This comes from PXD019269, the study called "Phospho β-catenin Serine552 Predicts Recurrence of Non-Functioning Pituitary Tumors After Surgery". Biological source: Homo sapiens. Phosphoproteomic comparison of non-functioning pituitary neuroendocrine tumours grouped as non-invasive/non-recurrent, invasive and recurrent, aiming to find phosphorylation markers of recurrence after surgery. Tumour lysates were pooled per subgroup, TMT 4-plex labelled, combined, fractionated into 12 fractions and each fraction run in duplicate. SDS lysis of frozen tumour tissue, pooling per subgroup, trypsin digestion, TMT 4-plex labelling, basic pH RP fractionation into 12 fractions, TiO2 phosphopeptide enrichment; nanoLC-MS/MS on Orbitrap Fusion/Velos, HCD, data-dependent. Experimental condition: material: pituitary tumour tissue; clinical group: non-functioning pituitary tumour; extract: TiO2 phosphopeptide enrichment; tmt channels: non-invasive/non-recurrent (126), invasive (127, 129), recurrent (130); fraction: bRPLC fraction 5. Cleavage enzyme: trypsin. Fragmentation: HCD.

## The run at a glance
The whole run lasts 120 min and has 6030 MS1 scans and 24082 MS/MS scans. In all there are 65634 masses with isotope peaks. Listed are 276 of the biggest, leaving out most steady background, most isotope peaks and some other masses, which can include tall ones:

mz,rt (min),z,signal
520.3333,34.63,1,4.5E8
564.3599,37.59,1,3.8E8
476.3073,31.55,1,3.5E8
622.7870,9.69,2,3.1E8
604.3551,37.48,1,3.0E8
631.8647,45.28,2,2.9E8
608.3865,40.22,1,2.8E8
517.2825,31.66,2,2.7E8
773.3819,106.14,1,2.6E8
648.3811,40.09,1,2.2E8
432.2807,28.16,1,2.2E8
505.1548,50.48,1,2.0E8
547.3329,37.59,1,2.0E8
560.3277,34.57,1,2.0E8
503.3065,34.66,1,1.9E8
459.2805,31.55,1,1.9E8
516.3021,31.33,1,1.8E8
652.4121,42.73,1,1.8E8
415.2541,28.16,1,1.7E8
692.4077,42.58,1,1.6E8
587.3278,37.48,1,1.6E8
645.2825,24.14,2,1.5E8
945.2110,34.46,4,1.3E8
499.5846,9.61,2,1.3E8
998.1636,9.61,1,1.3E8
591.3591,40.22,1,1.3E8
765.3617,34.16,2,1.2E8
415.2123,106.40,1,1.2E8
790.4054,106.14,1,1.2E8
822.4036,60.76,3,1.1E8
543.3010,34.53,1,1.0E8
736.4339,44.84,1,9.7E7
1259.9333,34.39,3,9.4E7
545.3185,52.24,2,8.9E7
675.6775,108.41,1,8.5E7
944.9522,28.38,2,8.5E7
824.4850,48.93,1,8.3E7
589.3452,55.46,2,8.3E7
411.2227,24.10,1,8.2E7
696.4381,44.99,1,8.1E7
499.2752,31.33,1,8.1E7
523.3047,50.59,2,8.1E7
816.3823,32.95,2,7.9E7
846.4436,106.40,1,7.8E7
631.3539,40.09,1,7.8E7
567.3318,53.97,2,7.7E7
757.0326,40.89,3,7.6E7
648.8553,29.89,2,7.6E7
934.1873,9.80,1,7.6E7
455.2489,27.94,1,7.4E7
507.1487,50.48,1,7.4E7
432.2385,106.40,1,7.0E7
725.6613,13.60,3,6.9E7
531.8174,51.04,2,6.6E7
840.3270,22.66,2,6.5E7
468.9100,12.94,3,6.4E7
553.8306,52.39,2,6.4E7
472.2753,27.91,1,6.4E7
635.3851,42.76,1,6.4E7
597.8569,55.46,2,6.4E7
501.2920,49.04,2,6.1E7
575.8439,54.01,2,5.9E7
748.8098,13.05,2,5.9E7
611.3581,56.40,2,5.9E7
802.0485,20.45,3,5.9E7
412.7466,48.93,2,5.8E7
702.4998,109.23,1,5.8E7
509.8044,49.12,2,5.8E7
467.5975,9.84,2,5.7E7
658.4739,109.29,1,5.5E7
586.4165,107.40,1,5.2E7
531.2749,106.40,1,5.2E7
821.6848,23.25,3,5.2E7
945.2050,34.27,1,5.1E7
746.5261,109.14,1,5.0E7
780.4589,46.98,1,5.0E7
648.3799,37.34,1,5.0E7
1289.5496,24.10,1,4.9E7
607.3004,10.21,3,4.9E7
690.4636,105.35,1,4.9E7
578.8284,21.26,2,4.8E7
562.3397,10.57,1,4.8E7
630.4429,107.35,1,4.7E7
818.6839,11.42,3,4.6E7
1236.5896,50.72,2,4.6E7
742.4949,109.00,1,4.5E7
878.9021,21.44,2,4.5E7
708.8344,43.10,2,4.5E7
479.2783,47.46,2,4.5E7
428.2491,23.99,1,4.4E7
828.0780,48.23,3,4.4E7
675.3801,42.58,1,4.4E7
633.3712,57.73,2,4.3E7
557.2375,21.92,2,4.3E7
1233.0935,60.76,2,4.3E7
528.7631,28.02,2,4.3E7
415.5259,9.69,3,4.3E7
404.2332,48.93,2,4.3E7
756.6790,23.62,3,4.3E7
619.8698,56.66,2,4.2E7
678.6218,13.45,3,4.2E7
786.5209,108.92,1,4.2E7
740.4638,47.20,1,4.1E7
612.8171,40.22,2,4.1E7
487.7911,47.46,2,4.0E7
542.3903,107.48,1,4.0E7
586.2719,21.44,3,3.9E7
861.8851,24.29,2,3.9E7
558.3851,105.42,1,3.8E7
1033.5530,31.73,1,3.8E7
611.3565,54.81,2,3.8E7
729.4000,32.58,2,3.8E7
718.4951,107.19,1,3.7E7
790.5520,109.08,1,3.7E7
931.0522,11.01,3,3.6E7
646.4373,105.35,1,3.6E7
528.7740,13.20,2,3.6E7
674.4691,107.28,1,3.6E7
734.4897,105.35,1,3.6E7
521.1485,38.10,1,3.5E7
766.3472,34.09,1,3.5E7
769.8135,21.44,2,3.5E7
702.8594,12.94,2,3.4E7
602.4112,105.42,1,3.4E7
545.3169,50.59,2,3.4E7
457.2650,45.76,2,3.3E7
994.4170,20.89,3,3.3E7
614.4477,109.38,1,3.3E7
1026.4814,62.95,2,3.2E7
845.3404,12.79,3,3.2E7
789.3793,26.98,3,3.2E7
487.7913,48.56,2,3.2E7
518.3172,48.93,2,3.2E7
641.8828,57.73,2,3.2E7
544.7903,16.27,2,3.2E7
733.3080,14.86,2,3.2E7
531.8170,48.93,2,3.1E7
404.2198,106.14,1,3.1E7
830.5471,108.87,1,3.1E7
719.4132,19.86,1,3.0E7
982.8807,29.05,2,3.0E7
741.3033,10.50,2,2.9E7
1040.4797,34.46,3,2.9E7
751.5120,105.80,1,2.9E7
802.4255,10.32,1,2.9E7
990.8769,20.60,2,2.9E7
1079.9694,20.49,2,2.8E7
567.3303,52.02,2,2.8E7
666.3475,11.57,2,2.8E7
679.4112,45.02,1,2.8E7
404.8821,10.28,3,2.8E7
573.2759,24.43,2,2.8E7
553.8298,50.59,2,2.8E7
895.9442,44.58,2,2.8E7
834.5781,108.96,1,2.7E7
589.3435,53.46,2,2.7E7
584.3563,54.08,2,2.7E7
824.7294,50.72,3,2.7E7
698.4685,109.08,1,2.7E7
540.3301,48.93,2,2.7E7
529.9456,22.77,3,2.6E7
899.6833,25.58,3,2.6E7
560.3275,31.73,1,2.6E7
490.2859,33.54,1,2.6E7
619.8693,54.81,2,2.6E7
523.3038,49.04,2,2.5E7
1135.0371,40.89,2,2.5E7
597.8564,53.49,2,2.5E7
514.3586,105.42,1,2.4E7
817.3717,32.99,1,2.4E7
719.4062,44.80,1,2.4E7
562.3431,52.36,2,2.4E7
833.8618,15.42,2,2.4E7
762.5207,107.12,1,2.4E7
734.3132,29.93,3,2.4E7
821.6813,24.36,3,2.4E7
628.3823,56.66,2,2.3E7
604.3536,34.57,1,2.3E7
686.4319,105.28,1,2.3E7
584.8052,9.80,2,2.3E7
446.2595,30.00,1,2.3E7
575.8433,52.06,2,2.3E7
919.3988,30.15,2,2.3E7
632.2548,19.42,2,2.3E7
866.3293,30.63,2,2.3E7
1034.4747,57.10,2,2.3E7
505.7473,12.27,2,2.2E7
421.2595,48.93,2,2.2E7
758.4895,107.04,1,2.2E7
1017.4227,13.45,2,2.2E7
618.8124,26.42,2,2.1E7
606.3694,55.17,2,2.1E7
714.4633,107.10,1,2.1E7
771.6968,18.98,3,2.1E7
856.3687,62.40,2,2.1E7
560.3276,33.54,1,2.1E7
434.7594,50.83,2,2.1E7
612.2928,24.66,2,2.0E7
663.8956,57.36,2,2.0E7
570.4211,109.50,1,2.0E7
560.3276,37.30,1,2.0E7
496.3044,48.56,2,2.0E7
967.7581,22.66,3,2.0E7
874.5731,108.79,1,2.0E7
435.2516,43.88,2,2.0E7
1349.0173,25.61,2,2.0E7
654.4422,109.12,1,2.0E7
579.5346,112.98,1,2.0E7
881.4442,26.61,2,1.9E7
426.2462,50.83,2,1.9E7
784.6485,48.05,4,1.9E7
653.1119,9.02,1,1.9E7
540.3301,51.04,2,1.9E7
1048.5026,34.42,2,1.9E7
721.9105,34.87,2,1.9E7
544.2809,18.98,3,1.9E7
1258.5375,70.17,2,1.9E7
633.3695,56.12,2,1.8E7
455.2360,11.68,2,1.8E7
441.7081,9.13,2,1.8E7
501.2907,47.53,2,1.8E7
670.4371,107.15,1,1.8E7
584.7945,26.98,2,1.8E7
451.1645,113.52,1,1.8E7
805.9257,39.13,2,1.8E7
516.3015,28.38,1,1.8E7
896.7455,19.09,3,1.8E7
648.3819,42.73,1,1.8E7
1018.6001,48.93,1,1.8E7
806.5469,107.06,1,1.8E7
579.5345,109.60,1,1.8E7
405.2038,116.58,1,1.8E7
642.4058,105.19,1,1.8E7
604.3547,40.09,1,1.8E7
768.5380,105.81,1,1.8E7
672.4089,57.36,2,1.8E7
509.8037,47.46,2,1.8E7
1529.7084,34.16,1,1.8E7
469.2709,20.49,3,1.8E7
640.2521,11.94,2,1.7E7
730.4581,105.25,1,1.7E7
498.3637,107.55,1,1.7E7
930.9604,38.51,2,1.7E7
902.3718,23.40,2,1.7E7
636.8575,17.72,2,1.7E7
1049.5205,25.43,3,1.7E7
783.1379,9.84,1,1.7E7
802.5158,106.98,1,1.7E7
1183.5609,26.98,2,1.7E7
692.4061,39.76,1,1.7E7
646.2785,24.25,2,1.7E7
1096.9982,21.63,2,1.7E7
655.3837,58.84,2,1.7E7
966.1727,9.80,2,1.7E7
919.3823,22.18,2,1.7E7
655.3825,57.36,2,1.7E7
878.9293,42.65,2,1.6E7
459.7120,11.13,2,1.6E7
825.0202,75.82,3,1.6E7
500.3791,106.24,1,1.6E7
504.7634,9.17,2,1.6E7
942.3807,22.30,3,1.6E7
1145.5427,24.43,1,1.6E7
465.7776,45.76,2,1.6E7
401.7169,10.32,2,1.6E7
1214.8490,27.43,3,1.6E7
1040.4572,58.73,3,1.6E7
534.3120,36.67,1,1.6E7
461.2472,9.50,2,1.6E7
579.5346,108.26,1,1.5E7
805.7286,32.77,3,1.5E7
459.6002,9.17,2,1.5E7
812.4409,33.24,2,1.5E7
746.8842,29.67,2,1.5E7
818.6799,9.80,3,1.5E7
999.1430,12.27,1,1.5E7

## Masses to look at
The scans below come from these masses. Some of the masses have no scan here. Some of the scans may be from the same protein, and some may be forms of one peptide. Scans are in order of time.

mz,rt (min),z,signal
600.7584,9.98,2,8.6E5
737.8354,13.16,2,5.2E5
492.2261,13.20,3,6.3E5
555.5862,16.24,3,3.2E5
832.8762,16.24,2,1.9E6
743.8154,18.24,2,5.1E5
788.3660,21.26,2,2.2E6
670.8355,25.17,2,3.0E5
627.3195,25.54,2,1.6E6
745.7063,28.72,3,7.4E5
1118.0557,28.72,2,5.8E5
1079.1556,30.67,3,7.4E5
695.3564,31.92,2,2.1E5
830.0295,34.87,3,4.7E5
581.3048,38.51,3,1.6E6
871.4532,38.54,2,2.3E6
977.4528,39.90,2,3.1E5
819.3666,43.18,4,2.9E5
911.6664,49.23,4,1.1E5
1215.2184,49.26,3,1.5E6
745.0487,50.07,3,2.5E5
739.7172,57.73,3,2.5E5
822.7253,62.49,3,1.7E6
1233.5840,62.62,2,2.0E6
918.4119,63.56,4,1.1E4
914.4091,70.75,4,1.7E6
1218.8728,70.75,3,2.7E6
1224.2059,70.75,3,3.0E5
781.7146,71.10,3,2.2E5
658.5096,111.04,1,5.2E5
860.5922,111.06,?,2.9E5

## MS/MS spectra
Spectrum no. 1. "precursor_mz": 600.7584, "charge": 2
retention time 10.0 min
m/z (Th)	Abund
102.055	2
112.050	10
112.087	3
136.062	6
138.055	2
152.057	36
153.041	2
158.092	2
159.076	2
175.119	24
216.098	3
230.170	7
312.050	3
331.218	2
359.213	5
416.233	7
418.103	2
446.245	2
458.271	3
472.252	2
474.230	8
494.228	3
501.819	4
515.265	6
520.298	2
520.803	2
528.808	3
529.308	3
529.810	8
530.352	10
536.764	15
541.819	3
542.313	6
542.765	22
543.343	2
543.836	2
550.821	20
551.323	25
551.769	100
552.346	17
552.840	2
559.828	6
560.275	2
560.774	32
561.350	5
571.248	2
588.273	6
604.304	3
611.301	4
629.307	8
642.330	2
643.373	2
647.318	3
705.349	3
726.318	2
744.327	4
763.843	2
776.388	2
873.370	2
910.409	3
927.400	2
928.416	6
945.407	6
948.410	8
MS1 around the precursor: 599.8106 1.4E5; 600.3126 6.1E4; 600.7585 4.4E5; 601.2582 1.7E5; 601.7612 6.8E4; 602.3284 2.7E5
Fragment matches:
y1 +R: 175.119
y4 +PSD: 474.230
y5 +N: 588.273
b1 +[+229.1629]-E: 359.213
b2 +S: 446.245
y1-NH3: 158.092
y5-NH3: 571.248
y7-H3PO4: 744.327
b3-H3PO4: 515.265
b4-H3PO4: 629.307
b7-H3PO4: 928.416
a1: 331.218
precursor-H3PO4^2: 551.769
imm. E: 102.055
imm. R-NH3: 112.087
cleaved tag: 230.170
Sequences that fit:
* [+229.1629]-ESS[+79.9663]NPSDR (confidence 98%)

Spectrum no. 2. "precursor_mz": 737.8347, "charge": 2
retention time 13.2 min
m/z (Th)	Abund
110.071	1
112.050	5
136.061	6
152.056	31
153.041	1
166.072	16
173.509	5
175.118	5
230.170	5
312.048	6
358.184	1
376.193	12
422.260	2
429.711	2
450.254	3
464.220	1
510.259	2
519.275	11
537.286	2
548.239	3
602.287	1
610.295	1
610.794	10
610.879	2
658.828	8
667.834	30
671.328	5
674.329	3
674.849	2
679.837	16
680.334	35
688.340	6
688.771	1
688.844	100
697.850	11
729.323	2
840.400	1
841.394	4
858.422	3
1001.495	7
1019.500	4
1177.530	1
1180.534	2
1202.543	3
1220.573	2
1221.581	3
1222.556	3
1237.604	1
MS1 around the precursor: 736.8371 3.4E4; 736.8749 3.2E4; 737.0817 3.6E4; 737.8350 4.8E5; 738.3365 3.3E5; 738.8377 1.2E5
Fragment matches:
y1 +R: 175.118
y3 +SN: 376.193
y5 +GD: 548.239
y8 +PGR: 858.422
y8^2: 429.711
b2 +[+229.1629]-GY: 450.254
b6^2: 464.220
y3-H2O: 358.184
y8-H2O: 840.400
y8-NH3: 841.394
b3-H3PO4: 519.275
b8-H3PO4: 1001.495
a2: 422.260
precursor-H3PO4^2: 688.844
precursor-NH3^2: 729.323
cleaved tag: 230.170
Sequences that fit:
* [+229.1629]-GYS[+79.9663]PGRGDSNR (confidence 99%)

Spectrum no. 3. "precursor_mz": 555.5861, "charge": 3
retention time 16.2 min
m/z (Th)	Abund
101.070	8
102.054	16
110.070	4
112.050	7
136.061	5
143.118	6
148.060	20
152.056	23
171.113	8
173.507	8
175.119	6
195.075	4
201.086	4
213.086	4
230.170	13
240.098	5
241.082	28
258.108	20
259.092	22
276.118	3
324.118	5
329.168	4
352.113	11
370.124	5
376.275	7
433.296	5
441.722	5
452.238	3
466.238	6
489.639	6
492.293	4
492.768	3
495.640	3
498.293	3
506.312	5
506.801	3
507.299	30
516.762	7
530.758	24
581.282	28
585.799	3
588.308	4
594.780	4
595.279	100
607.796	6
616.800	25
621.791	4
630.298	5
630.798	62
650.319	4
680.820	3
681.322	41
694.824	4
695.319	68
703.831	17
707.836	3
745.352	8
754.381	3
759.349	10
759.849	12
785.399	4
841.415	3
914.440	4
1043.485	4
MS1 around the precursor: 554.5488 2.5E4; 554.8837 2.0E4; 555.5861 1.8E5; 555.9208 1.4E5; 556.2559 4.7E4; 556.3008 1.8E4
Fragment matches:
y1 +E: 148.060
y2 +Q: 276.118
b6^2: 466.238
b7^2 +E: 530.758
b8^2 +E: 595.279
b9^2 +A: 630.798
b10^2 +E: 695.319
b11^2 +Q: 759.349
y2-H2O: 258.108
y2-NH3: 259.092
b5-NH3: 785.399
b6-NH3: 914.440
b7-NH3: 1043.485
b9-H2O^2: 621.791
int. EA: 201.086
imm. Q: 101.070
imm. E: 102.054
cleaved tag: 230.170
b11^2 M+1: 759.849
Sequences that fit:
* [+229.1629]-ESAREEEEAEQE (confidence 99%)

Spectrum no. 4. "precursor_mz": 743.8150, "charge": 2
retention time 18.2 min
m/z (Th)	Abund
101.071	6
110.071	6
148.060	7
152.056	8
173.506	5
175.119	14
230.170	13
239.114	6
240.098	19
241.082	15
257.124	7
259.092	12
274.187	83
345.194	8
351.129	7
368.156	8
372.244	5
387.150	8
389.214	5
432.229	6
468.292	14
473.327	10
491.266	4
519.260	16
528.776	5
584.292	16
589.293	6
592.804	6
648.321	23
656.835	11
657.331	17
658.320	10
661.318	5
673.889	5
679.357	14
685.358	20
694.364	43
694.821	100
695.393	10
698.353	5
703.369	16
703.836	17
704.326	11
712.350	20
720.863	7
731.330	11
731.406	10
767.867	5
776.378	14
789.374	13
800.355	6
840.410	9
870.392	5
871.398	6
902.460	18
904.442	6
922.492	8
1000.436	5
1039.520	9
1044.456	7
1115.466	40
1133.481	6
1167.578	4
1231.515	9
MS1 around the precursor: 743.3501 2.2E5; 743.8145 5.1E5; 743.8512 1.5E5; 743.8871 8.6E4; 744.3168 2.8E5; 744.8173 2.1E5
Fragment matches:
y1 +R: 175.119
y2 +V: 274.187
y3 +D: 389.214
y5 +AE: 589.293
b1 +[+229.1629]-D: 345.194
b2 +S: 432.229
b3 +S: 519.260
y6-H3PO4: 658.320
y8-H3PO4: 870.392
y10-H3PO4: 1044.456
b6-H3PO4: 800.355
b7-H3PO4: 871.398
b8-H3PO4: 1000.436
b9-H3PO4: 1115.466
a3: 491.266
precursor-H3PO4^2: 694.821
int. SSPD: 387.150
cleaved tag: 230.170
Sequences that fit:
* [+229.1629]-DSSPDS[+79.9663]AEDVR (confidence 99%)

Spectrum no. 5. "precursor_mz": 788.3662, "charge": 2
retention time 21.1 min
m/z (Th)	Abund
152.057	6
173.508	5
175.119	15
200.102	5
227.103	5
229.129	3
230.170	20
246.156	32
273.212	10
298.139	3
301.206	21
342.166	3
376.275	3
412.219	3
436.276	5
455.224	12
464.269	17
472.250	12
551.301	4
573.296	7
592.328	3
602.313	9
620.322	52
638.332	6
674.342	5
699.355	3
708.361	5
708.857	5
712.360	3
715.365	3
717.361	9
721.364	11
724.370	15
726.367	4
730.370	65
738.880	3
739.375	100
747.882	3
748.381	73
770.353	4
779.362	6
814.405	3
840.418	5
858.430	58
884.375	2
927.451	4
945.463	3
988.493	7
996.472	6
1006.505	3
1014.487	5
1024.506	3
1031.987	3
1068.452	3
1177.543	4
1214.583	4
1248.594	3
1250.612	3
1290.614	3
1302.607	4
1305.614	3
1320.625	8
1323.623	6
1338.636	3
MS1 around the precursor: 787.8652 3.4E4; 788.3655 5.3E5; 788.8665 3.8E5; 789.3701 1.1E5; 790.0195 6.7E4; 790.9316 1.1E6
Fragment matches:
y1 +R: 175.119
y2 +A: 246.156
y4 +PE: 472.250
y5 +T: 573.296
y6 +T: 674.342
y8 +PS: 858.430
b1 +[+229.1629]-A: 301.206
b2 +Y: 464.269
b3 +S: 551.301
y2-NH3: 229.129
y4-NH3: 455.224
y8-H2O: 840.418
y9-H3PO4: 927.451
y10-H3PO4: 1014.487
y11-H3PO4: 1177.543
b4-H3PO4: 620.322
b6-H2O: 884.375
b8-H3PO4: 1006.505
a1: 273.212
a2: 436.276
precursor-H3PO4^2: 739.375
precursor-H2O^2: 779.362
int. PE: 227.103
int. PEA: 298.139
cleaved tag: 230.170
Sequences that fit:
* [+229.1629]-AYSS[+79.9663]PSTTPEAR (confidence 95%)

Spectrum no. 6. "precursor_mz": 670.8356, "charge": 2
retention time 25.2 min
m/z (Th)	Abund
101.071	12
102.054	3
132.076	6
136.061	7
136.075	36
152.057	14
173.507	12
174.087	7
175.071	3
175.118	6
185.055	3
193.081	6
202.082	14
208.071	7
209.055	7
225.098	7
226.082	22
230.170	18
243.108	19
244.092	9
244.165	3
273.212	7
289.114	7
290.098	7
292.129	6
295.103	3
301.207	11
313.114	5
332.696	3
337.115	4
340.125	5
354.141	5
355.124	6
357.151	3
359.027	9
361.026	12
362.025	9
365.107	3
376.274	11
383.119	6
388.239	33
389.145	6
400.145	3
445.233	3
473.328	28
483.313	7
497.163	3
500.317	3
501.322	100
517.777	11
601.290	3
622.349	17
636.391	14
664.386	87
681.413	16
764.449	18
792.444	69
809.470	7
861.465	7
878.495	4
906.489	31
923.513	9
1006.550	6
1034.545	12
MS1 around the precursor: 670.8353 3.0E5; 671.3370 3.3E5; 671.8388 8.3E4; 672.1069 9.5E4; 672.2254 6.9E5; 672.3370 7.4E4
Fragment matches:
y2 +SS: 193.081
b1 +[+229.1629]-A: 301.207
b2 +S: 388.239
b3 +I: 501.322
b4 +Y: 664.386
b5 +Q: 792.444
b6 +N: 906.489
b7 +Q: 1034.545
y2-H2O: 175.071
y3-H2O: 289.114
y3-NH3: 290.098
b3-H2O: 483.313
a1: 273.212
a3: 473.328
a4: 636.391
a5: 764.449
a6: 878.495
a7: 1006.550
int. NS-CO: 174.087
int. NS: 202.082
int. QN: 243.108
int. YQ: 292.129
int. NQN: 357.151
imm. Q: 101.071
imm. Y: 136.075
cleaved tag: 230.170
Sequences that fit:
* [+229.1629]-ASIYQNQNSS (confidence 99%)

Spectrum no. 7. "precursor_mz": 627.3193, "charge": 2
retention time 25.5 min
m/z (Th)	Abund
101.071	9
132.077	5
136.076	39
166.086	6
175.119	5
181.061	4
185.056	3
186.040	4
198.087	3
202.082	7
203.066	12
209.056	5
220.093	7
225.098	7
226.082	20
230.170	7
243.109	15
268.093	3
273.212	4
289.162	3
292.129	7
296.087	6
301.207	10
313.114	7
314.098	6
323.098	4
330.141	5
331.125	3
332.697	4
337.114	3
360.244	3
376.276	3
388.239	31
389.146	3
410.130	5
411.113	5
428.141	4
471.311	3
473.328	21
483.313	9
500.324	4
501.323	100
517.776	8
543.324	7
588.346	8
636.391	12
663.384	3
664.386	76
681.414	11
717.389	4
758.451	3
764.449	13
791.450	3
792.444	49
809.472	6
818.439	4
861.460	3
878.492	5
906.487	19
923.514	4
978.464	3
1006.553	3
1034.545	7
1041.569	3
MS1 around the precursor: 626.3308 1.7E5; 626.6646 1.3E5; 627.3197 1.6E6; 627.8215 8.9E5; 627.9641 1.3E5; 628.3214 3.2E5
Compared with scan 6, the neutral mass is about 87.03 Da lighter. Shared peaks include scan 6's b1, b2, b3, b4, b5, b6 and b7.
Fragment matches:
y2 +NS: 220.093
b1 +[+229.1629]-A: 301.207
b2 +S: 388.239
b3 +I: 501.323
b4 +Y: 664.386
b5 +Q: 792.444
b6 +N: 906.487
b7 +Q: 1034.545
y2-H2O: 202.082
y2-NH3: 203.066
y3-H2O: 330.141
y3-NH3: 331.125
b3-H2O: 483.313
a1: 273.212
a2: 360.244
a3: 473.328
a4: 636.391
a5: 764.449
a6: 878.492
a7: 1006.553
int. QN: 243.109
int. YQ: 292.129
imm. Q: 101.071
imm. Y: 136.076
cleaved tag: 230.170
Sequences that fit:
* [+229.1629]-ASIYQNQNS (confidence 99%)

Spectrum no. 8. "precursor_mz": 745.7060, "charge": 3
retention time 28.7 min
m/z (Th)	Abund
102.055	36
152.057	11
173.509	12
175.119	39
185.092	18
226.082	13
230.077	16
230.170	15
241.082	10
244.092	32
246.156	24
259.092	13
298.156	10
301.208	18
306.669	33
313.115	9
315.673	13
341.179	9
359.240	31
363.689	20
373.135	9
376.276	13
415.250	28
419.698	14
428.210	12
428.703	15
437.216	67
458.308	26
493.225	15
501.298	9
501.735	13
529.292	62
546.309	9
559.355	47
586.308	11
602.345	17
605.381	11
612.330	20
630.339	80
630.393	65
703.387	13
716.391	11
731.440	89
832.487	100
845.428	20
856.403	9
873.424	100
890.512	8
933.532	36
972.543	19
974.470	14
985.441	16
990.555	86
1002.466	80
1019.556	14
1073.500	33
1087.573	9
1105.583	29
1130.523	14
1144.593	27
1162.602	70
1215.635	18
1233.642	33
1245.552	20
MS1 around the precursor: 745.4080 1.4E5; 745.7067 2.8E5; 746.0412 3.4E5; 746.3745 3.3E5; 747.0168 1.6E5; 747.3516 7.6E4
Fragment matches:
y1 +R: 175.119
y2 +A: 246.156
y3 +L: 359.240
y4 +V: 458.308
y5 +T: 559.355
y6 +A: 630.393
y7 +T: 731.440
y8 +T: 832.487
y9 +T: 933.532
y10 +G: 990.555
y11 +D: 1105.583
y12 +G: 1162.602
y13 +A: 1233.642
b1 +[+229.1629]-A: 301.208
b2 +N: 415.250
b3 +N: 529.292
b4 +T: 630.339
b6 +NE: 873.424
b7 +E: 1002.466
b8 +A: 1073.500
b9 +G: 1130.523
b10 +D: 1245.552
y10-H2O: 972.543
y11-H2O: 1087.573
y12-H2O: 1144.593
y13-H2O: 1215.635
b4-H2O: 612.330
b6-NH3: 856.403
b7-NH3: 985.441
a3: 501.298
a4: 602.345
a6: 845.428
a7: 974.470
int. NE-H2O: 226.082
int. GDG: 230.077
int. EE-H2O: 241.082
int. NE: 244.092
int. EE: 259.092
int. NEE: 373.135
imm. E: 102.055
cleaved tag: 230.170
Sequences that fit:
* [+229.1629]-ANNTNEEAGDGTTTATVLAR (confidence 99%)

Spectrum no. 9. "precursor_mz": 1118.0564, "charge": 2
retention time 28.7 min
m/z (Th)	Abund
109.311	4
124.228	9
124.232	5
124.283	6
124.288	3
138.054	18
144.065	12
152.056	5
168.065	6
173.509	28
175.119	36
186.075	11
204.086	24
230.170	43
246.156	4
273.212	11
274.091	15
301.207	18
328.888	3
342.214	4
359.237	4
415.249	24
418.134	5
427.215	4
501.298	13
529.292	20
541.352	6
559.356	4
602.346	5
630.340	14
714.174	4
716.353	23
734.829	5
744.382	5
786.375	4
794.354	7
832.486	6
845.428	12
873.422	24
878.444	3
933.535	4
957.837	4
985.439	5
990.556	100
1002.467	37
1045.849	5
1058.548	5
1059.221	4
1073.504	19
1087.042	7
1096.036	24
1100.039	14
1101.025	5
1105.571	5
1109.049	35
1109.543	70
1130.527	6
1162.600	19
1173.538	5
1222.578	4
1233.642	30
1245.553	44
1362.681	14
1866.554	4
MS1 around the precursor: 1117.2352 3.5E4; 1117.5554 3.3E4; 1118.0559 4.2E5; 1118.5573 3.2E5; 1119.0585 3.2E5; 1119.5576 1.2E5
The same neutral mass as scan 8, at another charge and at about the same time. Recurring here: that scan's y2, y3, y5, y8, y9, y10, y12 and y13.
Fragment matches:
y1 +R: 175.119
y2 +A: 246.156
y3 +L: 359.237
y5 +TV: 559.356
y8 +TTA: 832.486
y9 +T: 933.535
y10 +G: 990.556
y12 +GD: 1162.600
y13 +A: 1233.642
y14 +E: 1362.681
b1 +[+229.1629]-A: 301.207
b2 +N: 415.249
b3 +N: 529.292
b4 +T: 630.340
b5 +N: 744.382
b6 +E: 873.422
b7 +E: 1002.467
b8 +A: 1073.504
b9 +G: 1130.527
b10 +D: 1245.553
y3-NH3: 342.214
b7-NH3: 985.439
a1: 273.212
a3: 501.298
a4: 602.346
a6: 845.428
precursor-H2O^2: 1109.049
precursor-NH3^2: 1109.543
cleaved tag: 230.170
Sequences that fit:
* [+229.1629]-ANNTNEEAGDGTTTATVLAR (confidence 99%)

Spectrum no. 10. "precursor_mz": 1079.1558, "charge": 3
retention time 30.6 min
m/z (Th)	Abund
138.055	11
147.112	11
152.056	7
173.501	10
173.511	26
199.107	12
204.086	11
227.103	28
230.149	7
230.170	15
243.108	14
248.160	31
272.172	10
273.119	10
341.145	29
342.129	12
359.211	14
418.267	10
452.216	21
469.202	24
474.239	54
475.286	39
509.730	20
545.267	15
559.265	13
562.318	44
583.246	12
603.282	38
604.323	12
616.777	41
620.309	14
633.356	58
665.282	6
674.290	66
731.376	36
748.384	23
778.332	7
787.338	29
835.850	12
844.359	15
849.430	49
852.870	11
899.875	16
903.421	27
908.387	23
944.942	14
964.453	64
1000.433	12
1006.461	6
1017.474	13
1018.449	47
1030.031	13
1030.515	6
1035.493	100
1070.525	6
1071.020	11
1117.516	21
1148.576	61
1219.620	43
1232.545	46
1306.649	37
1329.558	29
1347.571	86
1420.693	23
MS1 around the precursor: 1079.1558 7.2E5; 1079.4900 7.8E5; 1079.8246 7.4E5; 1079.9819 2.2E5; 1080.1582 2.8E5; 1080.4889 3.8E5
Fragment matches: none
Sequences that fit: no peptide assigned

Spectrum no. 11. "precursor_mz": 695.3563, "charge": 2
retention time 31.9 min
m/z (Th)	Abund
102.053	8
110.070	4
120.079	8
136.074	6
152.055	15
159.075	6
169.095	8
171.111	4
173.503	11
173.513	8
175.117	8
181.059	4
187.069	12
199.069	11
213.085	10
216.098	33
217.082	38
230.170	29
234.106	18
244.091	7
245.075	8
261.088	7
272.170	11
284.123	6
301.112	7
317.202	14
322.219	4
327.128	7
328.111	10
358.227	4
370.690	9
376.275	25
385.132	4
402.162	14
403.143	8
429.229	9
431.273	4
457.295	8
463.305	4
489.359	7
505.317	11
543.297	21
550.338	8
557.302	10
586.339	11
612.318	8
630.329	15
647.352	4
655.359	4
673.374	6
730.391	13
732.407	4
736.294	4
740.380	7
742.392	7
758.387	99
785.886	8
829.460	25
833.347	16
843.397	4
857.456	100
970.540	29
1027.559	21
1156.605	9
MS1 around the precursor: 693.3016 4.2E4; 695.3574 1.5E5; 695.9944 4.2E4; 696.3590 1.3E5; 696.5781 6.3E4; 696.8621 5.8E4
Fragment matches:
y2 +NT: 234.106
b1 +[+229.1629]-S: 317.202
b3 +PE: 543.297
b4 +S: 630.329
b5 +Q: 758.387
b6 +V: 857.456
b7 +I: 970.540
b8 +G: 1027.559
b9 +E: 1156.605
y1-H2O: 102.053
y2-H2O: 216.098
y2-NH3: 217.082
y4-H2O: 402.162
y4-NH3: 403.143
b4-H2O: 612.318
b5-H2O: 740.380
a5: 730.391
a6: 829.460
int. GE-CO: 159.075
int. IG: 171.111
int. GE: 187.069
int. EN: 244.091
int. GEN: 301.112
cleaved tag: 230.170
Sequences that fit:
* [+229.1629]-SPESQVIGENT (confidence 99%)

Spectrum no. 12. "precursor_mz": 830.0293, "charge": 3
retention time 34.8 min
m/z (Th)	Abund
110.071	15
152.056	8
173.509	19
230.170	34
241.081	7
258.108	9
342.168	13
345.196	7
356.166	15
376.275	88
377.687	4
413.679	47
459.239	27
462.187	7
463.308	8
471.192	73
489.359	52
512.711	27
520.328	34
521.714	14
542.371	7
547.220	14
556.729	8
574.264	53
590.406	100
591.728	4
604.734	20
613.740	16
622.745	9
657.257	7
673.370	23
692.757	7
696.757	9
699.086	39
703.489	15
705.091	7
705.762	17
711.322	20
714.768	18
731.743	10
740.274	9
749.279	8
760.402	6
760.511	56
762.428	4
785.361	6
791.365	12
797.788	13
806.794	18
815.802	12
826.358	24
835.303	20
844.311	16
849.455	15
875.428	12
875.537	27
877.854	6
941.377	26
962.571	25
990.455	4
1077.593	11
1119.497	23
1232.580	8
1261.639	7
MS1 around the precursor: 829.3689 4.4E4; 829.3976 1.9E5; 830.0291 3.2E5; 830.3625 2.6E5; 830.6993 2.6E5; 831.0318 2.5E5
Fragment matches:
y1 +K[+229.1629]: 376.275
y2 +L: 489.359
y3 +T: 590.406
y4 +L: 703.489
y5 +G: 760.511
y6 +D: 875.537
y7 +S: 962.571
y8 +D: 1077.593
b3 +[+229.1629]-GGD: 459.239
b4 +D: 574.264
b5 +H: 711.322
b5^2: 356.166
b6 +D: 826.358
b6^2: 413.679
b7 +D: 941.377
b7^2: 471.192
b8^2 +T: 521.714
b10^2 +SD: 622.745
y10-H3PO4: 1261.639
b7-H2O^2: 462.187
b8-H2O^2: 512.711
b10-H2O^2: 613.740
b11-H3PO4^2: 657.257
b12-H3PO4^2: 714.768
b14-H3PO4^2: 815.802
b15-H3PO4^2: 844.311
imm. H: 110.071
cleaved tag: 230.170
Sequences that fit:
* [+229.1629]-GGDDHDDTSDS[+79.9663]DSDGLTLK[+229.1629] (confidence 60%)
* [+229.1629]-GGDDHDDTS[+79.9663]DSDSDGLTLK[+229.1629] (confidence 25%)
* [+229.1629]-GGDDHDDT[+79.9663]SDSDSDGLTLK[+229.1629] (confidence 15%)

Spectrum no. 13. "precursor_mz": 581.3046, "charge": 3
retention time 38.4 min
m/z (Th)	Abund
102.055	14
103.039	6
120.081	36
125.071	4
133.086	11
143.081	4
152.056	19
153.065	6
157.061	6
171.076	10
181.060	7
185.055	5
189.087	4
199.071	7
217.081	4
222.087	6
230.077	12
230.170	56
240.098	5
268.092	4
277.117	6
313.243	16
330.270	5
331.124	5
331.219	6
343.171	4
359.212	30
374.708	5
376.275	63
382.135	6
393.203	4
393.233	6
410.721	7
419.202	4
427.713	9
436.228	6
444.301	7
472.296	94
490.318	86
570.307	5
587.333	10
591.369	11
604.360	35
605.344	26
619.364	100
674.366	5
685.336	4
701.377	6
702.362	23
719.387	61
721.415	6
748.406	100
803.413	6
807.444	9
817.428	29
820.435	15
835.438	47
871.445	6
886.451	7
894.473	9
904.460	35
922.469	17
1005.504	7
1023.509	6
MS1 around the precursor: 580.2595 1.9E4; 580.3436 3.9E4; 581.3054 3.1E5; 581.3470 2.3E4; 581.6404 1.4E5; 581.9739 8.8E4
Fragment matches:
y1 +K[+229.1629]: 376.275
y2 +N: 490.318
y3 +N: 604.360
y4 +N[+0.9840]: 719.387
y5 +T: 820.435
y5^2: 410.721
b1 +[+229.1629]-E: 359.212
b2 +L: 472.296
b3 +F: 619.364
b4 +E: 748.406
b5 +S: 835.438
b6 +S: 922.469
b7 +T: 1023.509
y3-NH3: 587.333
y4-H2O: 701.377
y4-NH3: 702.362
y5-NH3: 803.413
b5-H2O: 817.428
b6-H2O: 904.460
b7-H2O: 1005.504
a1: 331.219
a2: 444.301
a3: 591.369
a5: 807.444
a6: 894.473
int. ST-H2O: 171.076
int. ST: 189.087
int. ES-H2O: 199.071
int. ES: 217.081
int. N[+0.9840]N: 230.077
int. FE: 277.117
int. TN[+0.9840]N: 331.124
imm. E: 102.055
imm. F: 120.081
cleaved tag: 230.170
Sequences that fit:
* [+229.1629]-ELFESSTN[+0.9840]NNK[+229.1629] (confidence 50%)
* [+229.1629]-ELFESSTNN[+0.9840]NK[+229.1629] (confidence 45%)

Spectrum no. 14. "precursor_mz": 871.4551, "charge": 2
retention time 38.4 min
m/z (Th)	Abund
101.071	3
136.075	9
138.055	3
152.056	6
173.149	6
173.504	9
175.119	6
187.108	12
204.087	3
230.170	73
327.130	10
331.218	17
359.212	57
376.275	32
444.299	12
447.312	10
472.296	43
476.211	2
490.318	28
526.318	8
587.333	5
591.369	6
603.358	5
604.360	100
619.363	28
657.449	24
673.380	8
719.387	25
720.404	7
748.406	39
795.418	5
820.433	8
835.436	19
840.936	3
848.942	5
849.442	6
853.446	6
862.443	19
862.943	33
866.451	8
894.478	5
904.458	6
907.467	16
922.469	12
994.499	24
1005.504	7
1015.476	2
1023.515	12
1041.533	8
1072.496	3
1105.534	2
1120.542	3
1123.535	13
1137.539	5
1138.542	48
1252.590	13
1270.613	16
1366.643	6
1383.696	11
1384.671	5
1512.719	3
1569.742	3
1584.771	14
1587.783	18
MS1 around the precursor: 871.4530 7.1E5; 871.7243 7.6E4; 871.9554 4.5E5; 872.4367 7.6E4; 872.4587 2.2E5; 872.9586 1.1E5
Fragment matches:
y1 +K[+229.1629]: 376.275
y2 +N: 490.318
y3 +N: 604.360
y4 +N[+0.9840]: 719.387
y5 +T: 820.433
y6 +S: 907.467
y7 +S: 994.499
y8 +E: 1123.535
y9 +F: 1270.613
y10 +L: 1383.696
b1 +[+229.1629]-E: 359.212
b2 +L: 472.296
b3 +F: 619.363
b4 +E: 748.406
b5 +S: 835.436
b6 +S: 922.469
b7 +T: 1023.515
b8 +N[+0.9840]: 1138.542
b9 +N: 1252.590
y3-NH3: 587.333
y8-H2O: 1105.534
b6-H2O: 904.458
b7-H2O: 1005.504
b8-H2O: 1120.542
a1: 331.218
a2: 444.299
a3: 591.369
a6: 894.478
precursor-H2O^2: 862.443
precursor-NH3^2: 862.943
cleaved tag: 230.170
Sequences that fit:
* [+229.1629]-ELFESSTN[+0.9840]NNK[+229.1629] (confidence 99%)

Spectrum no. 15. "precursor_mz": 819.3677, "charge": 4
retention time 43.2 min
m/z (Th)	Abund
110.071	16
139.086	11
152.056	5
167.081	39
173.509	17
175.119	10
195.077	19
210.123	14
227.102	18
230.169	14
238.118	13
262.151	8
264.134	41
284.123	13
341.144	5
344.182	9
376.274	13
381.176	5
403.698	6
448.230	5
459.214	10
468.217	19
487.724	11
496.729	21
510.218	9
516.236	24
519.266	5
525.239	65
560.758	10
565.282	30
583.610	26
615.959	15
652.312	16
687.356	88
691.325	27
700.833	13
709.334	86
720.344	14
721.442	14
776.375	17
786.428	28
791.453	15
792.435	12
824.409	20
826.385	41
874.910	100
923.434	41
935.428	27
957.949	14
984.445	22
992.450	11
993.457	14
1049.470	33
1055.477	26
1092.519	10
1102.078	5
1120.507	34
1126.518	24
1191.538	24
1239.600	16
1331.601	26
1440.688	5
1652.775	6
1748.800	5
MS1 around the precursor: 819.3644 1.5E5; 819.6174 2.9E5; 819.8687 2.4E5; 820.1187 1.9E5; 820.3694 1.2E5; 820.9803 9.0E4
Fragment matches:
y1 +R: 175.119
y2 +S: 262.151
y3 +W: 448.230
y4 +A: 519.266
y6 +PA: 687.356
y6^2: 344.182
y7 +H: 824.409
y8 +C[+57.0215]: 984.445
y9 +A: 1055.477
y10 +A: 1126.518
y11 +L: 1239.600
y13^2 +AE: 720.344
y15^2 +PD: 826.385
y16 +P: 1748.800
y16^2: 874.910
y16^3: 583.610
y17^2 +P: 923.434
y17^3: 615.959
b3 +[+229.1629]-GYD: 565.282
b4 +S: 652.312
b5 +G: 709.334
b7 +PE: 935.428
b8 +G: 992.450
b9 +G: 1049.470
b10 +A: 1120.507
b11 +A: 1191.538
y18-H3PO4^2: 957.949
y19-H3PO4^2: 993.457
b5-H2O: 691.325
b13-H3PO4: 1331.601
a10: 1092.519
int. PE: 227.102
int. GPE: 284.123
int. GPEG: 341.144
int. PPDA: 381.176
int. PPDAE: 510.218
imm. H: 110.071
cleaved tag: 230.169
Sequences that fit:
* [+229.1629]-GYDSGPEGGAAAS[+79.9663]PPPDAELAAC[+57.0215]HPAAWSR (confidence 99%)

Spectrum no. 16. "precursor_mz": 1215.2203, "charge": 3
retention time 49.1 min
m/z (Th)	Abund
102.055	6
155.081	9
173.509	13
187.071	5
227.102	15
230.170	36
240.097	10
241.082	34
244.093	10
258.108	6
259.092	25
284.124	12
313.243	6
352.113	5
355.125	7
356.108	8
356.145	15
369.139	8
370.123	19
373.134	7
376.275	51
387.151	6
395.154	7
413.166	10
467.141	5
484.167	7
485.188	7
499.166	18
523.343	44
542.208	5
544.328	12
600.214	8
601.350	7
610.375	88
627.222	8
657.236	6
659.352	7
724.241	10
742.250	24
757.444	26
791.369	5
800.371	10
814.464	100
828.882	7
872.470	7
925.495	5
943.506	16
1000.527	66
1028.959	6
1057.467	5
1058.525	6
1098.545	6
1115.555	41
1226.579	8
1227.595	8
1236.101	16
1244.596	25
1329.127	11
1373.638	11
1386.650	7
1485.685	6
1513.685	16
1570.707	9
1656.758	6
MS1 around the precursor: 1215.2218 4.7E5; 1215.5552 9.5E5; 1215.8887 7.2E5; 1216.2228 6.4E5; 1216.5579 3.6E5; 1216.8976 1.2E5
Fragment matches:
y1 +K[+229.1629]: 376.275
y2 +F: 523.343
y3 +S: 610.375
y4 +F: 757.444
y5 +G: 814.464
y6 +E: 943.506
y7 +G: 1000.527
y8 +D: 1115.555
y9 +E: 1244.596
y10 +E: 1373.638
y12^2 +PE: 800.371
y13 +G: 1656.758
y13^2: 828.882
y17^2: 1028.959
y18^2 +G: 1057.467
y19^2 +K[+229.1629]: 1236.101
y21^2 +GE: 1329.127
y22^2 +D: 1386.650
b2 +QE: 258.108
b3 +E: 387.151
y6-H2O: 925.495
y9-H2O: 1226.579
y12-H2O^2: 791.369
b2-H2O: 240.097
b2-NH3: 241.082
b3-H2O: 369.139
b3-NH3: 370.123
b4-NH3: 499.166
b5-NH3: 627.222
b6-NH3: 742.250
b11-NH3: 1513.685
b12-NH3: 1570.707
int. GP: 155.081
int. GE: 187.071
int. PE: 227.102
int. QD: 244.093
int. EE: 259.092
int. EGP: 284.124
int. EQD-H2O: 355.125
int. PEE: 356.145
int. EQD: 373.134
int. EGPE: 413.166
int. PEEE: 485.188
int. GEK[+229.1629]: 544.328
int. PEEED: 600.214
int. GEK[+229.1629]G: 601.350
int. PEEEDG: 657.236
int. DGEK[+229.1629]: 659.352
imm. E: 102.055
cleaved tag: 230.170
Sequences that fit:
* QEEEQDLDGEK[+229.1629]GPSSEGPEEEDGEGFSFK[+229.1629] (confidence 99%)

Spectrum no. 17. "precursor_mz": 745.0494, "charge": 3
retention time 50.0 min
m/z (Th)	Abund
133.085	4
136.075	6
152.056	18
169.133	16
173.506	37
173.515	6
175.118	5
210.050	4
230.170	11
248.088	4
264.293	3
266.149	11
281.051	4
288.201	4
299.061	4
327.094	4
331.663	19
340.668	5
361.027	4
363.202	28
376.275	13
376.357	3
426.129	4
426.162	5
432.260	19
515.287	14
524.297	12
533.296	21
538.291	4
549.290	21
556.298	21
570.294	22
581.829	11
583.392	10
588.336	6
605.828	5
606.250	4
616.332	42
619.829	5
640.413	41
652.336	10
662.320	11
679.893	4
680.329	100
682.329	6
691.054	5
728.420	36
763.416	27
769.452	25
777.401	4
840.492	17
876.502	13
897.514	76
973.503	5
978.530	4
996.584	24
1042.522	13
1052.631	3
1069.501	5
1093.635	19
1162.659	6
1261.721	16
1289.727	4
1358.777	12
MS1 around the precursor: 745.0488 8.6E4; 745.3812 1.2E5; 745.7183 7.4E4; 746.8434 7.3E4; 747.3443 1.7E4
Fragment matches:
y1 +R: 175.118
y2 +L: 288.201
y5 +PVV: 583.392
y6 +G: 640.413
y7 +E: 769.452
y8 +A: 840.492
y9 +G: 897.514
y10 +V: 996.584
y11 +P: 1093.635
y15^2: 777.401
b3 +[+229.1629]-AMT: 533.296
b4 +M[+15.9949]: 680.329
b7 +PPV: 973.503
y12-H3PO4: 1162.659
y12-H3PO4^2: 581.829
y13-H3PO4: 1261.721
y14-H3PO4: 1358.777
y14-H3PO4^2: 679.893
y15-H3PO4^2: 728.420
b3-H2O: 515.287
b4-CH4SO: 616.332
b4-H2O: 662.320
b8-H3PO4: 1042.522
a4: 652.336
cleaved tag: 230.170
Sequences that fit:
* [+229.1629]-AMTM[+15.9949]PPVS[+79.9663]PVGAEGPVVLR (confidence 70%)
* [+229.1629]-AM[+15.9949]TMPPVS[+79.9663]PVGAEGPVVLR (confidence 30%)

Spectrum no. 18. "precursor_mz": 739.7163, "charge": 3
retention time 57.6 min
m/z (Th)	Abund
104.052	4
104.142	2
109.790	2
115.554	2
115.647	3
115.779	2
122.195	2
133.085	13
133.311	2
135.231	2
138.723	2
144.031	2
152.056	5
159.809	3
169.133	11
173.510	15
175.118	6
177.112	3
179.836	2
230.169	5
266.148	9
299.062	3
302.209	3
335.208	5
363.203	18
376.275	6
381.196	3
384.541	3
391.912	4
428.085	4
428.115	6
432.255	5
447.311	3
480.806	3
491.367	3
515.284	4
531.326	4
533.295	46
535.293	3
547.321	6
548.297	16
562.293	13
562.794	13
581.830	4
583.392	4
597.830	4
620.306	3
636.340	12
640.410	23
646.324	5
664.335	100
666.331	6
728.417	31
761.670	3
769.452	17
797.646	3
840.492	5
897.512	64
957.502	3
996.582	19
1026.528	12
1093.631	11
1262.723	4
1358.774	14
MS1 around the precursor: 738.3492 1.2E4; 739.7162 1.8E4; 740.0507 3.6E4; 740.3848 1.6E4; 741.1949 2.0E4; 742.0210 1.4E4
Fragment matches:
y1 +R: 175.118
y5: 583.392
y6 +G: 640.410
y7 +E: 769.452
y8 +A: 840.492
y9 +G: 897.512
y10 +V: 996.582
y11 +P: 1093.631
y11^2: 547.321
b3 +[+229.1629]-AMT: 533.295
b4 +M: 664.335
b7 +PPV: 957.502
y12-H3PO4^2: 581.830
y14-H3PO4: 1358.774
y15-H3PO4^2: 728.417
b3-H2O: 515.284
b4-H2O: 646.324
b8-H3PO4: 1026.528
a4: 636.340
imm. M: 104.052
cleaved tag: 230.169
Sequences that fit:
* [+229.1629]-AMTMPPVS[+79.9663]PVGAEGPVVLR (confidence 99%)

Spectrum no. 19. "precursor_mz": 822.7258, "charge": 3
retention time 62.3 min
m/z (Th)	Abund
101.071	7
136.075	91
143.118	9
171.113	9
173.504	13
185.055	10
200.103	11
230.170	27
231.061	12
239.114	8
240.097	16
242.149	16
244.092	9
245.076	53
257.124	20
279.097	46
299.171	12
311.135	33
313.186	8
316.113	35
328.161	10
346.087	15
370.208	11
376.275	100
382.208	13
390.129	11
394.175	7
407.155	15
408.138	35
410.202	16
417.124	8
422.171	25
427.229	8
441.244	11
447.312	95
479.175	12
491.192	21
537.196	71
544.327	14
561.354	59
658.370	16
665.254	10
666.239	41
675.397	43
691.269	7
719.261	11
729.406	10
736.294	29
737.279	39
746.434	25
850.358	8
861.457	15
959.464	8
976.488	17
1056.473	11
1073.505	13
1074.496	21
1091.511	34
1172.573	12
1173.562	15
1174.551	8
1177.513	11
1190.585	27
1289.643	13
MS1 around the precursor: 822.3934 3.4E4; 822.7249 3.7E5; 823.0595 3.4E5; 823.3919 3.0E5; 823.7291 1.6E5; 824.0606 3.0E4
Fragment matches:
y7: 861.457
y8 +D: 976.488
y9 +D: 1091.511
b8: 1174.551
y8-NH3: 959.464
y9-H2O: 1073.505
y9-NH3: 1074.496
cleaved tag: 230.170
Sequences that fit:
* [+229.1629]-SLSLC[+57.0215]SC[+57.0215]HISDDGINRM[+15.9949]VR isolated at M+1 (confidence 40%)

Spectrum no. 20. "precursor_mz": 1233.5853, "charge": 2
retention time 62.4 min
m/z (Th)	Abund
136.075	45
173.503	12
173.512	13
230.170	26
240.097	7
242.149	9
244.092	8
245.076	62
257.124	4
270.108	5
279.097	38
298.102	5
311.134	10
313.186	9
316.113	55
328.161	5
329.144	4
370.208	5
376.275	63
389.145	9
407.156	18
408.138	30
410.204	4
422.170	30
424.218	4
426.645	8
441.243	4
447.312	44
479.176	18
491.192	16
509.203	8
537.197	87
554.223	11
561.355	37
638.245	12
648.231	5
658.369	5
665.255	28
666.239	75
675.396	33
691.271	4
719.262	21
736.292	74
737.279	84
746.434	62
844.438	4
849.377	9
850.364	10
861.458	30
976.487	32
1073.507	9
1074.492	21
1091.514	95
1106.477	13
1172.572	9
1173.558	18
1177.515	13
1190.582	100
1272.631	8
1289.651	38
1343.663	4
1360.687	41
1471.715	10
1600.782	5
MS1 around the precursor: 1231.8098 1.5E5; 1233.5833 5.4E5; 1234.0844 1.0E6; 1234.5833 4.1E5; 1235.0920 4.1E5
Fragment matches:
y7: 861.458
y8 +D: 976.487
y9 +D: 1091.514
y7-NH3: 844.438
y9-H2O: 1073.507
y9-NH3: 1074.492
b11-H2O: 1471.715
cleaved tag: 230.170
Sequences that fit:
* [+229.1629]-SLSLC[+57.0215]SC[+57.0215]HISDDGINRM[+15.9949]VR isolated at M+1 (confidence 55%)

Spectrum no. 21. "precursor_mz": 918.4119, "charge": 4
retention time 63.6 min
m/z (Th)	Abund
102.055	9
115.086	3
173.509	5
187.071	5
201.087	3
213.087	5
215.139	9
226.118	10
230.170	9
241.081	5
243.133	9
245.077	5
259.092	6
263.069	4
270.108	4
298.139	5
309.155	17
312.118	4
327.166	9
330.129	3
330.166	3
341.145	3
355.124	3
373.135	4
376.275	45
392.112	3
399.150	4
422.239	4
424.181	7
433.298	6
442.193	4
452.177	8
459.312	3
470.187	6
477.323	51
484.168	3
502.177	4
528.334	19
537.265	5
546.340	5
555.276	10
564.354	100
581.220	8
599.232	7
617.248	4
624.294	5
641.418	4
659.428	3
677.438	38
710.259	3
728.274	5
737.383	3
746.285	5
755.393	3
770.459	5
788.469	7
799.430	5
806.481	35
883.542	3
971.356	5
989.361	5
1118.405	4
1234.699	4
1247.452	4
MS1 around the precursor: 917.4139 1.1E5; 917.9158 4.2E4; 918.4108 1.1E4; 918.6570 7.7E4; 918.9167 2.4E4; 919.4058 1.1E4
Fragment matches:
y1 +K[+229.1629]: 376.275
y2 +T: 477.323
y3 +S: 564.354
y4 +L: 677.438
y5 +E: 806.481
y9: 1234.699
b2 +EA: 201.087
b3 +E: 330.129
b7: 746.285
b10 +GGE: 989.361
b11 +E: 1118.405
b12 +E: 1247.452
y2-H2O: 459.312
y3-H2O: 546.340
y4-H2O: 659.428
y5-H2O: 788.469
b3-H2O: 312.118
b5-H2O: 470.187
b6-H2O: 599.232
b7-H2O: 728.274
b10-H2O: 971.356
a1: 102.055
int. EG: 187.071
int. DP: 213.087
int. TI: 215.139
int. PQ: 226.118
int. EE-H2O: 241.081
int. IE: 243.133
int. ED: 245.077
int. EE: 259.092
int. M[+15.9949]D: 263.069
int. PQT-H2O: 309.155
int. PQT: 327.166
int. TID: 330.166
int. DPQ: 341.145
int. EEGG: 373.135
int. EM[+15.9949]D: 392.112
int. DPQT: 442.193
int. PQTID: 555.276
cleaved tag: 230.170
Sequences that fit:
* EAEGTEEGGEEEDDEEM[+15.9949]DPQTIDSLIELSTK[+229.1629] (confidence 70%)
* EAEGTEEGGEEEDDEEMDP[+15.9949]QTIDSLIELSTK[+229.1629] (confidence 20%)

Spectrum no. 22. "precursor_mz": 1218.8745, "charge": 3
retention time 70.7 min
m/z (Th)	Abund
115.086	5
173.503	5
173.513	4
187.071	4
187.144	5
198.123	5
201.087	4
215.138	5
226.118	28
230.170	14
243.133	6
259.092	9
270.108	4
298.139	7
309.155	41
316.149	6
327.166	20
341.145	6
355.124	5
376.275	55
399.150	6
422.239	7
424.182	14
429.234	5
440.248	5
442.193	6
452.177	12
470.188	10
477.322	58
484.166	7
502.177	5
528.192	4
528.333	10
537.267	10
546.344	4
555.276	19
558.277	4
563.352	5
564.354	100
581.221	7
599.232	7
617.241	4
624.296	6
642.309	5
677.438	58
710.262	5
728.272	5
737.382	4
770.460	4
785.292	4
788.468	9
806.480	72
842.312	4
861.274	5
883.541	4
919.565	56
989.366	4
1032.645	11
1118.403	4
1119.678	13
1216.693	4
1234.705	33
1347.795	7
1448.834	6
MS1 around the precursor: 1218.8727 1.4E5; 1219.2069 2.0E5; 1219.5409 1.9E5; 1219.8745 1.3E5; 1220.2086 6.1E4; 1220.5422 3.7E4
Fragment matches:
y1 +K[+229.1629]: 376.275
y2 +T: 477.322
y3 +S: 564.354
y4 +L: 677.438
y5 +E: 806.480
y6 +I: 919.565
y7 +L: 1032.645
y8 +S: 1119.678
y9 +D: 1234.705
y10 +I: 1347.795
y11 +T: 1448.834
b2 +EA: 201.087
b6: 617.241
b10: 989.366
b11 +E: 1118.403
y3-H2O: 546.344
y5-H2O: 788.468
y9-H2O: 1216.693
b5-H2O: 470.188
b6-H2O: 599.232
b7-H2O: 728.272
b8-H2O: 785.292
b9-H2O: 842.312
int. EG: 187.071
int. TI-CO: 187.144
int. PQ-CO: 198.123
int. TI: 215.138
int. PQ: 226.118
int. IE: 243.133
int. EE: 259.092
int. IDS-H2O: 298.139
int. PQT-H2O: 309.155
int. IDS: 316.149
int. PQT: 327.166
int. DPQ: 341.145
int. IDSL: 429.234
int. PQTI: 440.248
int. DPQT: 442.193
int. PQTID: 555.276
int. PQTIDS: 642.309
cleaved tag: 230.170
Sequences that fit:
* EAEGTEEGGEEEDDEEMDPQTIDSLIELSTK[+229.1629] (confidence 99%)

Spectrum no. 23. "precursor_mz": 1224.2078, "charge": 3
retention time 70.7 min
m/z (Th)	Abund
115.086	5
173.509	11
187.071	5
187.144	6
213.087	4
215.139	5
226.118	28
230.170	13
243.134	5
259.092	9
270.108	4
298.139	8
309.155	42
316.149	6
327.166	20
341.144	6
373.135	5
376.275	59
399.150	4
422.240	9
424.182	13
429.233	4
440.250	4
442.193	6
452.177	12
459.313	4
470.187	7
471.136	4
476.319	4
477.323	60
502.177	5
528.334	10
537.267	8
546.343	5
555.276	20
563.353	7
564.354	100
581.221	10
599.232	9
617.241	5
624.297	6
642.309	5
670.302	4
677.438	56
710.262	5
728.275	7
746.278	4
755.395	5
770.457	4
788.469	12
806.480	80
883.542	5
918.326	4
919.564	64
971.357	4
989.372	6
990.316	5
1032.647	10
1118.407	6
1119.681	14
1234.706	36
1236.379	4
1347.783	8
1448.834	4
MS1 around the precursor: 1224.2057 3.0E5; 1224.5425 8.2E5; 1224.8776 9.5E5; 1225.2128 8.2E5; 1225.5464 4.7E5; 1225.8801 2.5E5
Compared with scan 22, the neutral mass is about 16.00 Da heavier. Shared peaks include scan 22's y4, y5, y6, y7, y8, y9, y10 and y11.
Fragment matches:
y1 +K[+229.1629]: 376.275
y2 +T: 477.323
y3 +S: 564.354
y4 +L: 677.438
y5 +E: 806.480
y6 +I: 919.564
y7 +L: 1032.647
y8 +S: 1119.681
y9 +D: 1234.706
y10 +I: 1347.783
y11 +T: 1448.834
b6: 617.241
b7 +E: 746.278
b10 +GGE: 989.372
b11 +E: 1118.407
y2-H2O: 459.313
y3-H2O: 546.343
y5-H2O: 788.469
b5-H2O: 470.187
b6-H2O: 599.232
b7-H2O: 728.275
b10-H2O: 971.357
int. EG: 187.071
int. TI-CO: 187.144
int. DP: 213.087
int. TI: 215.139
int. PQ: 226.118
int. IE: 243.134
int. EE: 259.092
int. IDS-H2O: 298.139
int. PQT-H2O: 309.155
int. IDS: 316.149
int. PQT: 327.166
int. DPQ: 341.144
int. EEGG: 373.135
int. IDSL: 429.233
int. PQTI: 440.250
int. DPQT: 442.193
int. PQTID: 555.276
int. PQTIDS: 642.309
cleaved tag: 230.170
Sequences that fit:
* EAEGTEEGGEEEDDEEM[+15.9949]DPQTIDSLIELSTK[+229.1629] (confidence 80%)
* EAEGTEEGGEEEDDEEMDP[+15.9949]QTIDSLIELSTK[+229.1629] (confidence 20%)

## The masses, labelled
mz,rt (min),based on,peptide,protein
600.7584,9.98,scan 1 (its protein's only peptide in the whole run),[+229.1629]-ESS[+79.9663]NPSDR,RBMX2 (rests on one peptide)
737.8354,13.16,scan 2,[+229.1629]-GYS[+79.9663]PGRGDSNR,BCLAF3
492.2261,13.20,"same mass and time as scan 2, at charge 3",[+229.1629]-GYS[+79.9663]PGRGDSNR,BCLAF3
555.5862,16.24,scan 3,[+229.1629]-ESAREEEEAEQE,VGF
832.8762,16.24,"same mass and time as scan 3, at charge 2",[+229.1629]-ESAREEEEAEQE,VGF
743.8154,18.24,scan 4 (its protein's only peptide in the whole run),[+229.1629]-DSSPDS[+79.9663]AEDVR,AHSG (rests on one peptide)
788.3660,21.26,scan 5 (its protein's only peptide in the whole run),[+229.1629]-AYSS[+79.9663]PSTTPEAR,SAMD4A (rests on one peptide)
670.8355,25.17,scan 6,[+229.1629]-ASIYQNQNSS,DPF2
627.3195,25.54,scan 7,[+229.1629]-ASIYQNQNS,DPF2
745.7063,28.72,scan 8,[+229.1629]-ANNTNEEAGDGTTTATVLAR,HSPD1
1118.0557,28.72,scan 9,[+229.1629]-ANNTNEEAGDGTTTATVLAR,HSPD1
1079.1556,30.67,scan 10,unassigned,-
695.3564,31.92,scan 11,[+229.1629]-SPESQVIGENT,ZRANB2
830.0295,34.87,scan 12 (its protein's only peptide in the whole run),[+229.1629]-GGDDHDDTSDS[+79.9663]DSDGLTLK[+229.1629] (site uncertain),DIDO1 (rests on one peptide)
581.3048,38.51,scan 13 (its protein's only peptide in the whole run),[+229.1629]-ELFESSTN[+0.9840]NNK[+229.1629] (site uncertain),MYO6 (rests on one peptide)
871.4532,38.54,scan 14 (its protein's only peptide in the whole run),[+229.1629]-ELFESSTN[+0.9840]NNK[+229.1629],MYO6 (rests on one peptide)
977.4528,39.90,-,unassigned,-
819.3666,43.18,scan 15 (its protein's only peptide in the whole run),[+229.1629]-GYDSGPEGGAAAS[+79.9663]PPPDAELAAC[+57.0215]HPAAWSR,PRR36 (rests on one peptide)
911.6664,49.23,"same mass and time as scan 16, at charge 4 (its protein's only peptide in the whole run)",QEEEQDLDGEK[+229.1629]GPSSEGPEEEDGEGFSFK[+229.1629],MXRA7 (rests on one peptide)
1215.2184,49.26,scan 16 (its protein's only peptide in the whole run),QEEEQDLDGEK[+229.1629]GPSSEGPEEEDGEGFSFK[+229.1629],MXRA7 (rests on one peptide)
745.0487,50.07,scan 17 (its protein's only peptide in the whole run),[+229.1629]-AMTM[+15.9949]PPVS[+79.9663]PVGAEGPVVLR (site uncertain),SPTBN2 (rests on one peptide)
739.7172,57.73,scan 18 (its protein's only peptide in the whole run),[+229.1629]-AMTMPPVS[+79.9663]PVGAEGPVVLR,SPTBN2 (rests on one peptide)
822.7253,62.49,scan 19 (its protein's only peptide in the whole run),[+229.1629]-SLSLC[+57.0215]SC[+57.0215]HISDDGINRM[+15.9949]VR isolated at M+1 (only a guess),"FBXL14, if the peptide is right (rests on one peptide)"
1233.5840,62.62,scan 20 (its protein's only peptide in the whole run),[+229.1629]-SLSLC[+57.0215]SC[+57.0215]HISDDGINRM[+15.9949]VR isolated at M+1 (uncertain),"FBXL14, if the peptide is right (rests on one peptide)"
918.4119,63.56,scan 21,EAEGTEEGGEEEDDEEM[+15.9949]DPQTIDSLIELSTK[+229.1629] (site uncertain),VGF
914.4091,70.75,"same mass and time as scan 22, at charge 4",EAEGTEEGGEEEDDEEMDPQTIDSLIELSTK[+229.1629],VGF
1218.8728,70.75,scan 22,EAEGTEEGGEEEDDEEMDPQTIDSLIELSTK[+229.1629],VGF
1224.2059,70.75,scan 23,EAEGTEEGGEEEDDEEM[+15.9949]DPQTIDSLIELSTK[+229.1629] (site uncertain),VGF
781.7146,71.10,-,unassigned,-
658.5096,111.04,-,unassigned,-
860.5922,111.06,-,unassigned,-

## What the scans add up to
- Scans 3, 21, 22 and 23: 2 peptides of Neurosecretory protein VGF (VGF, O15240). These scans cover residues 359-370 and 431-461 of its 615 residues.
- Scans 6 and 7: 2 peptides of Zinc finger protein ubi-d4 (DPF2, Q92785). These scans cover residues 382-391 of its 391 residues.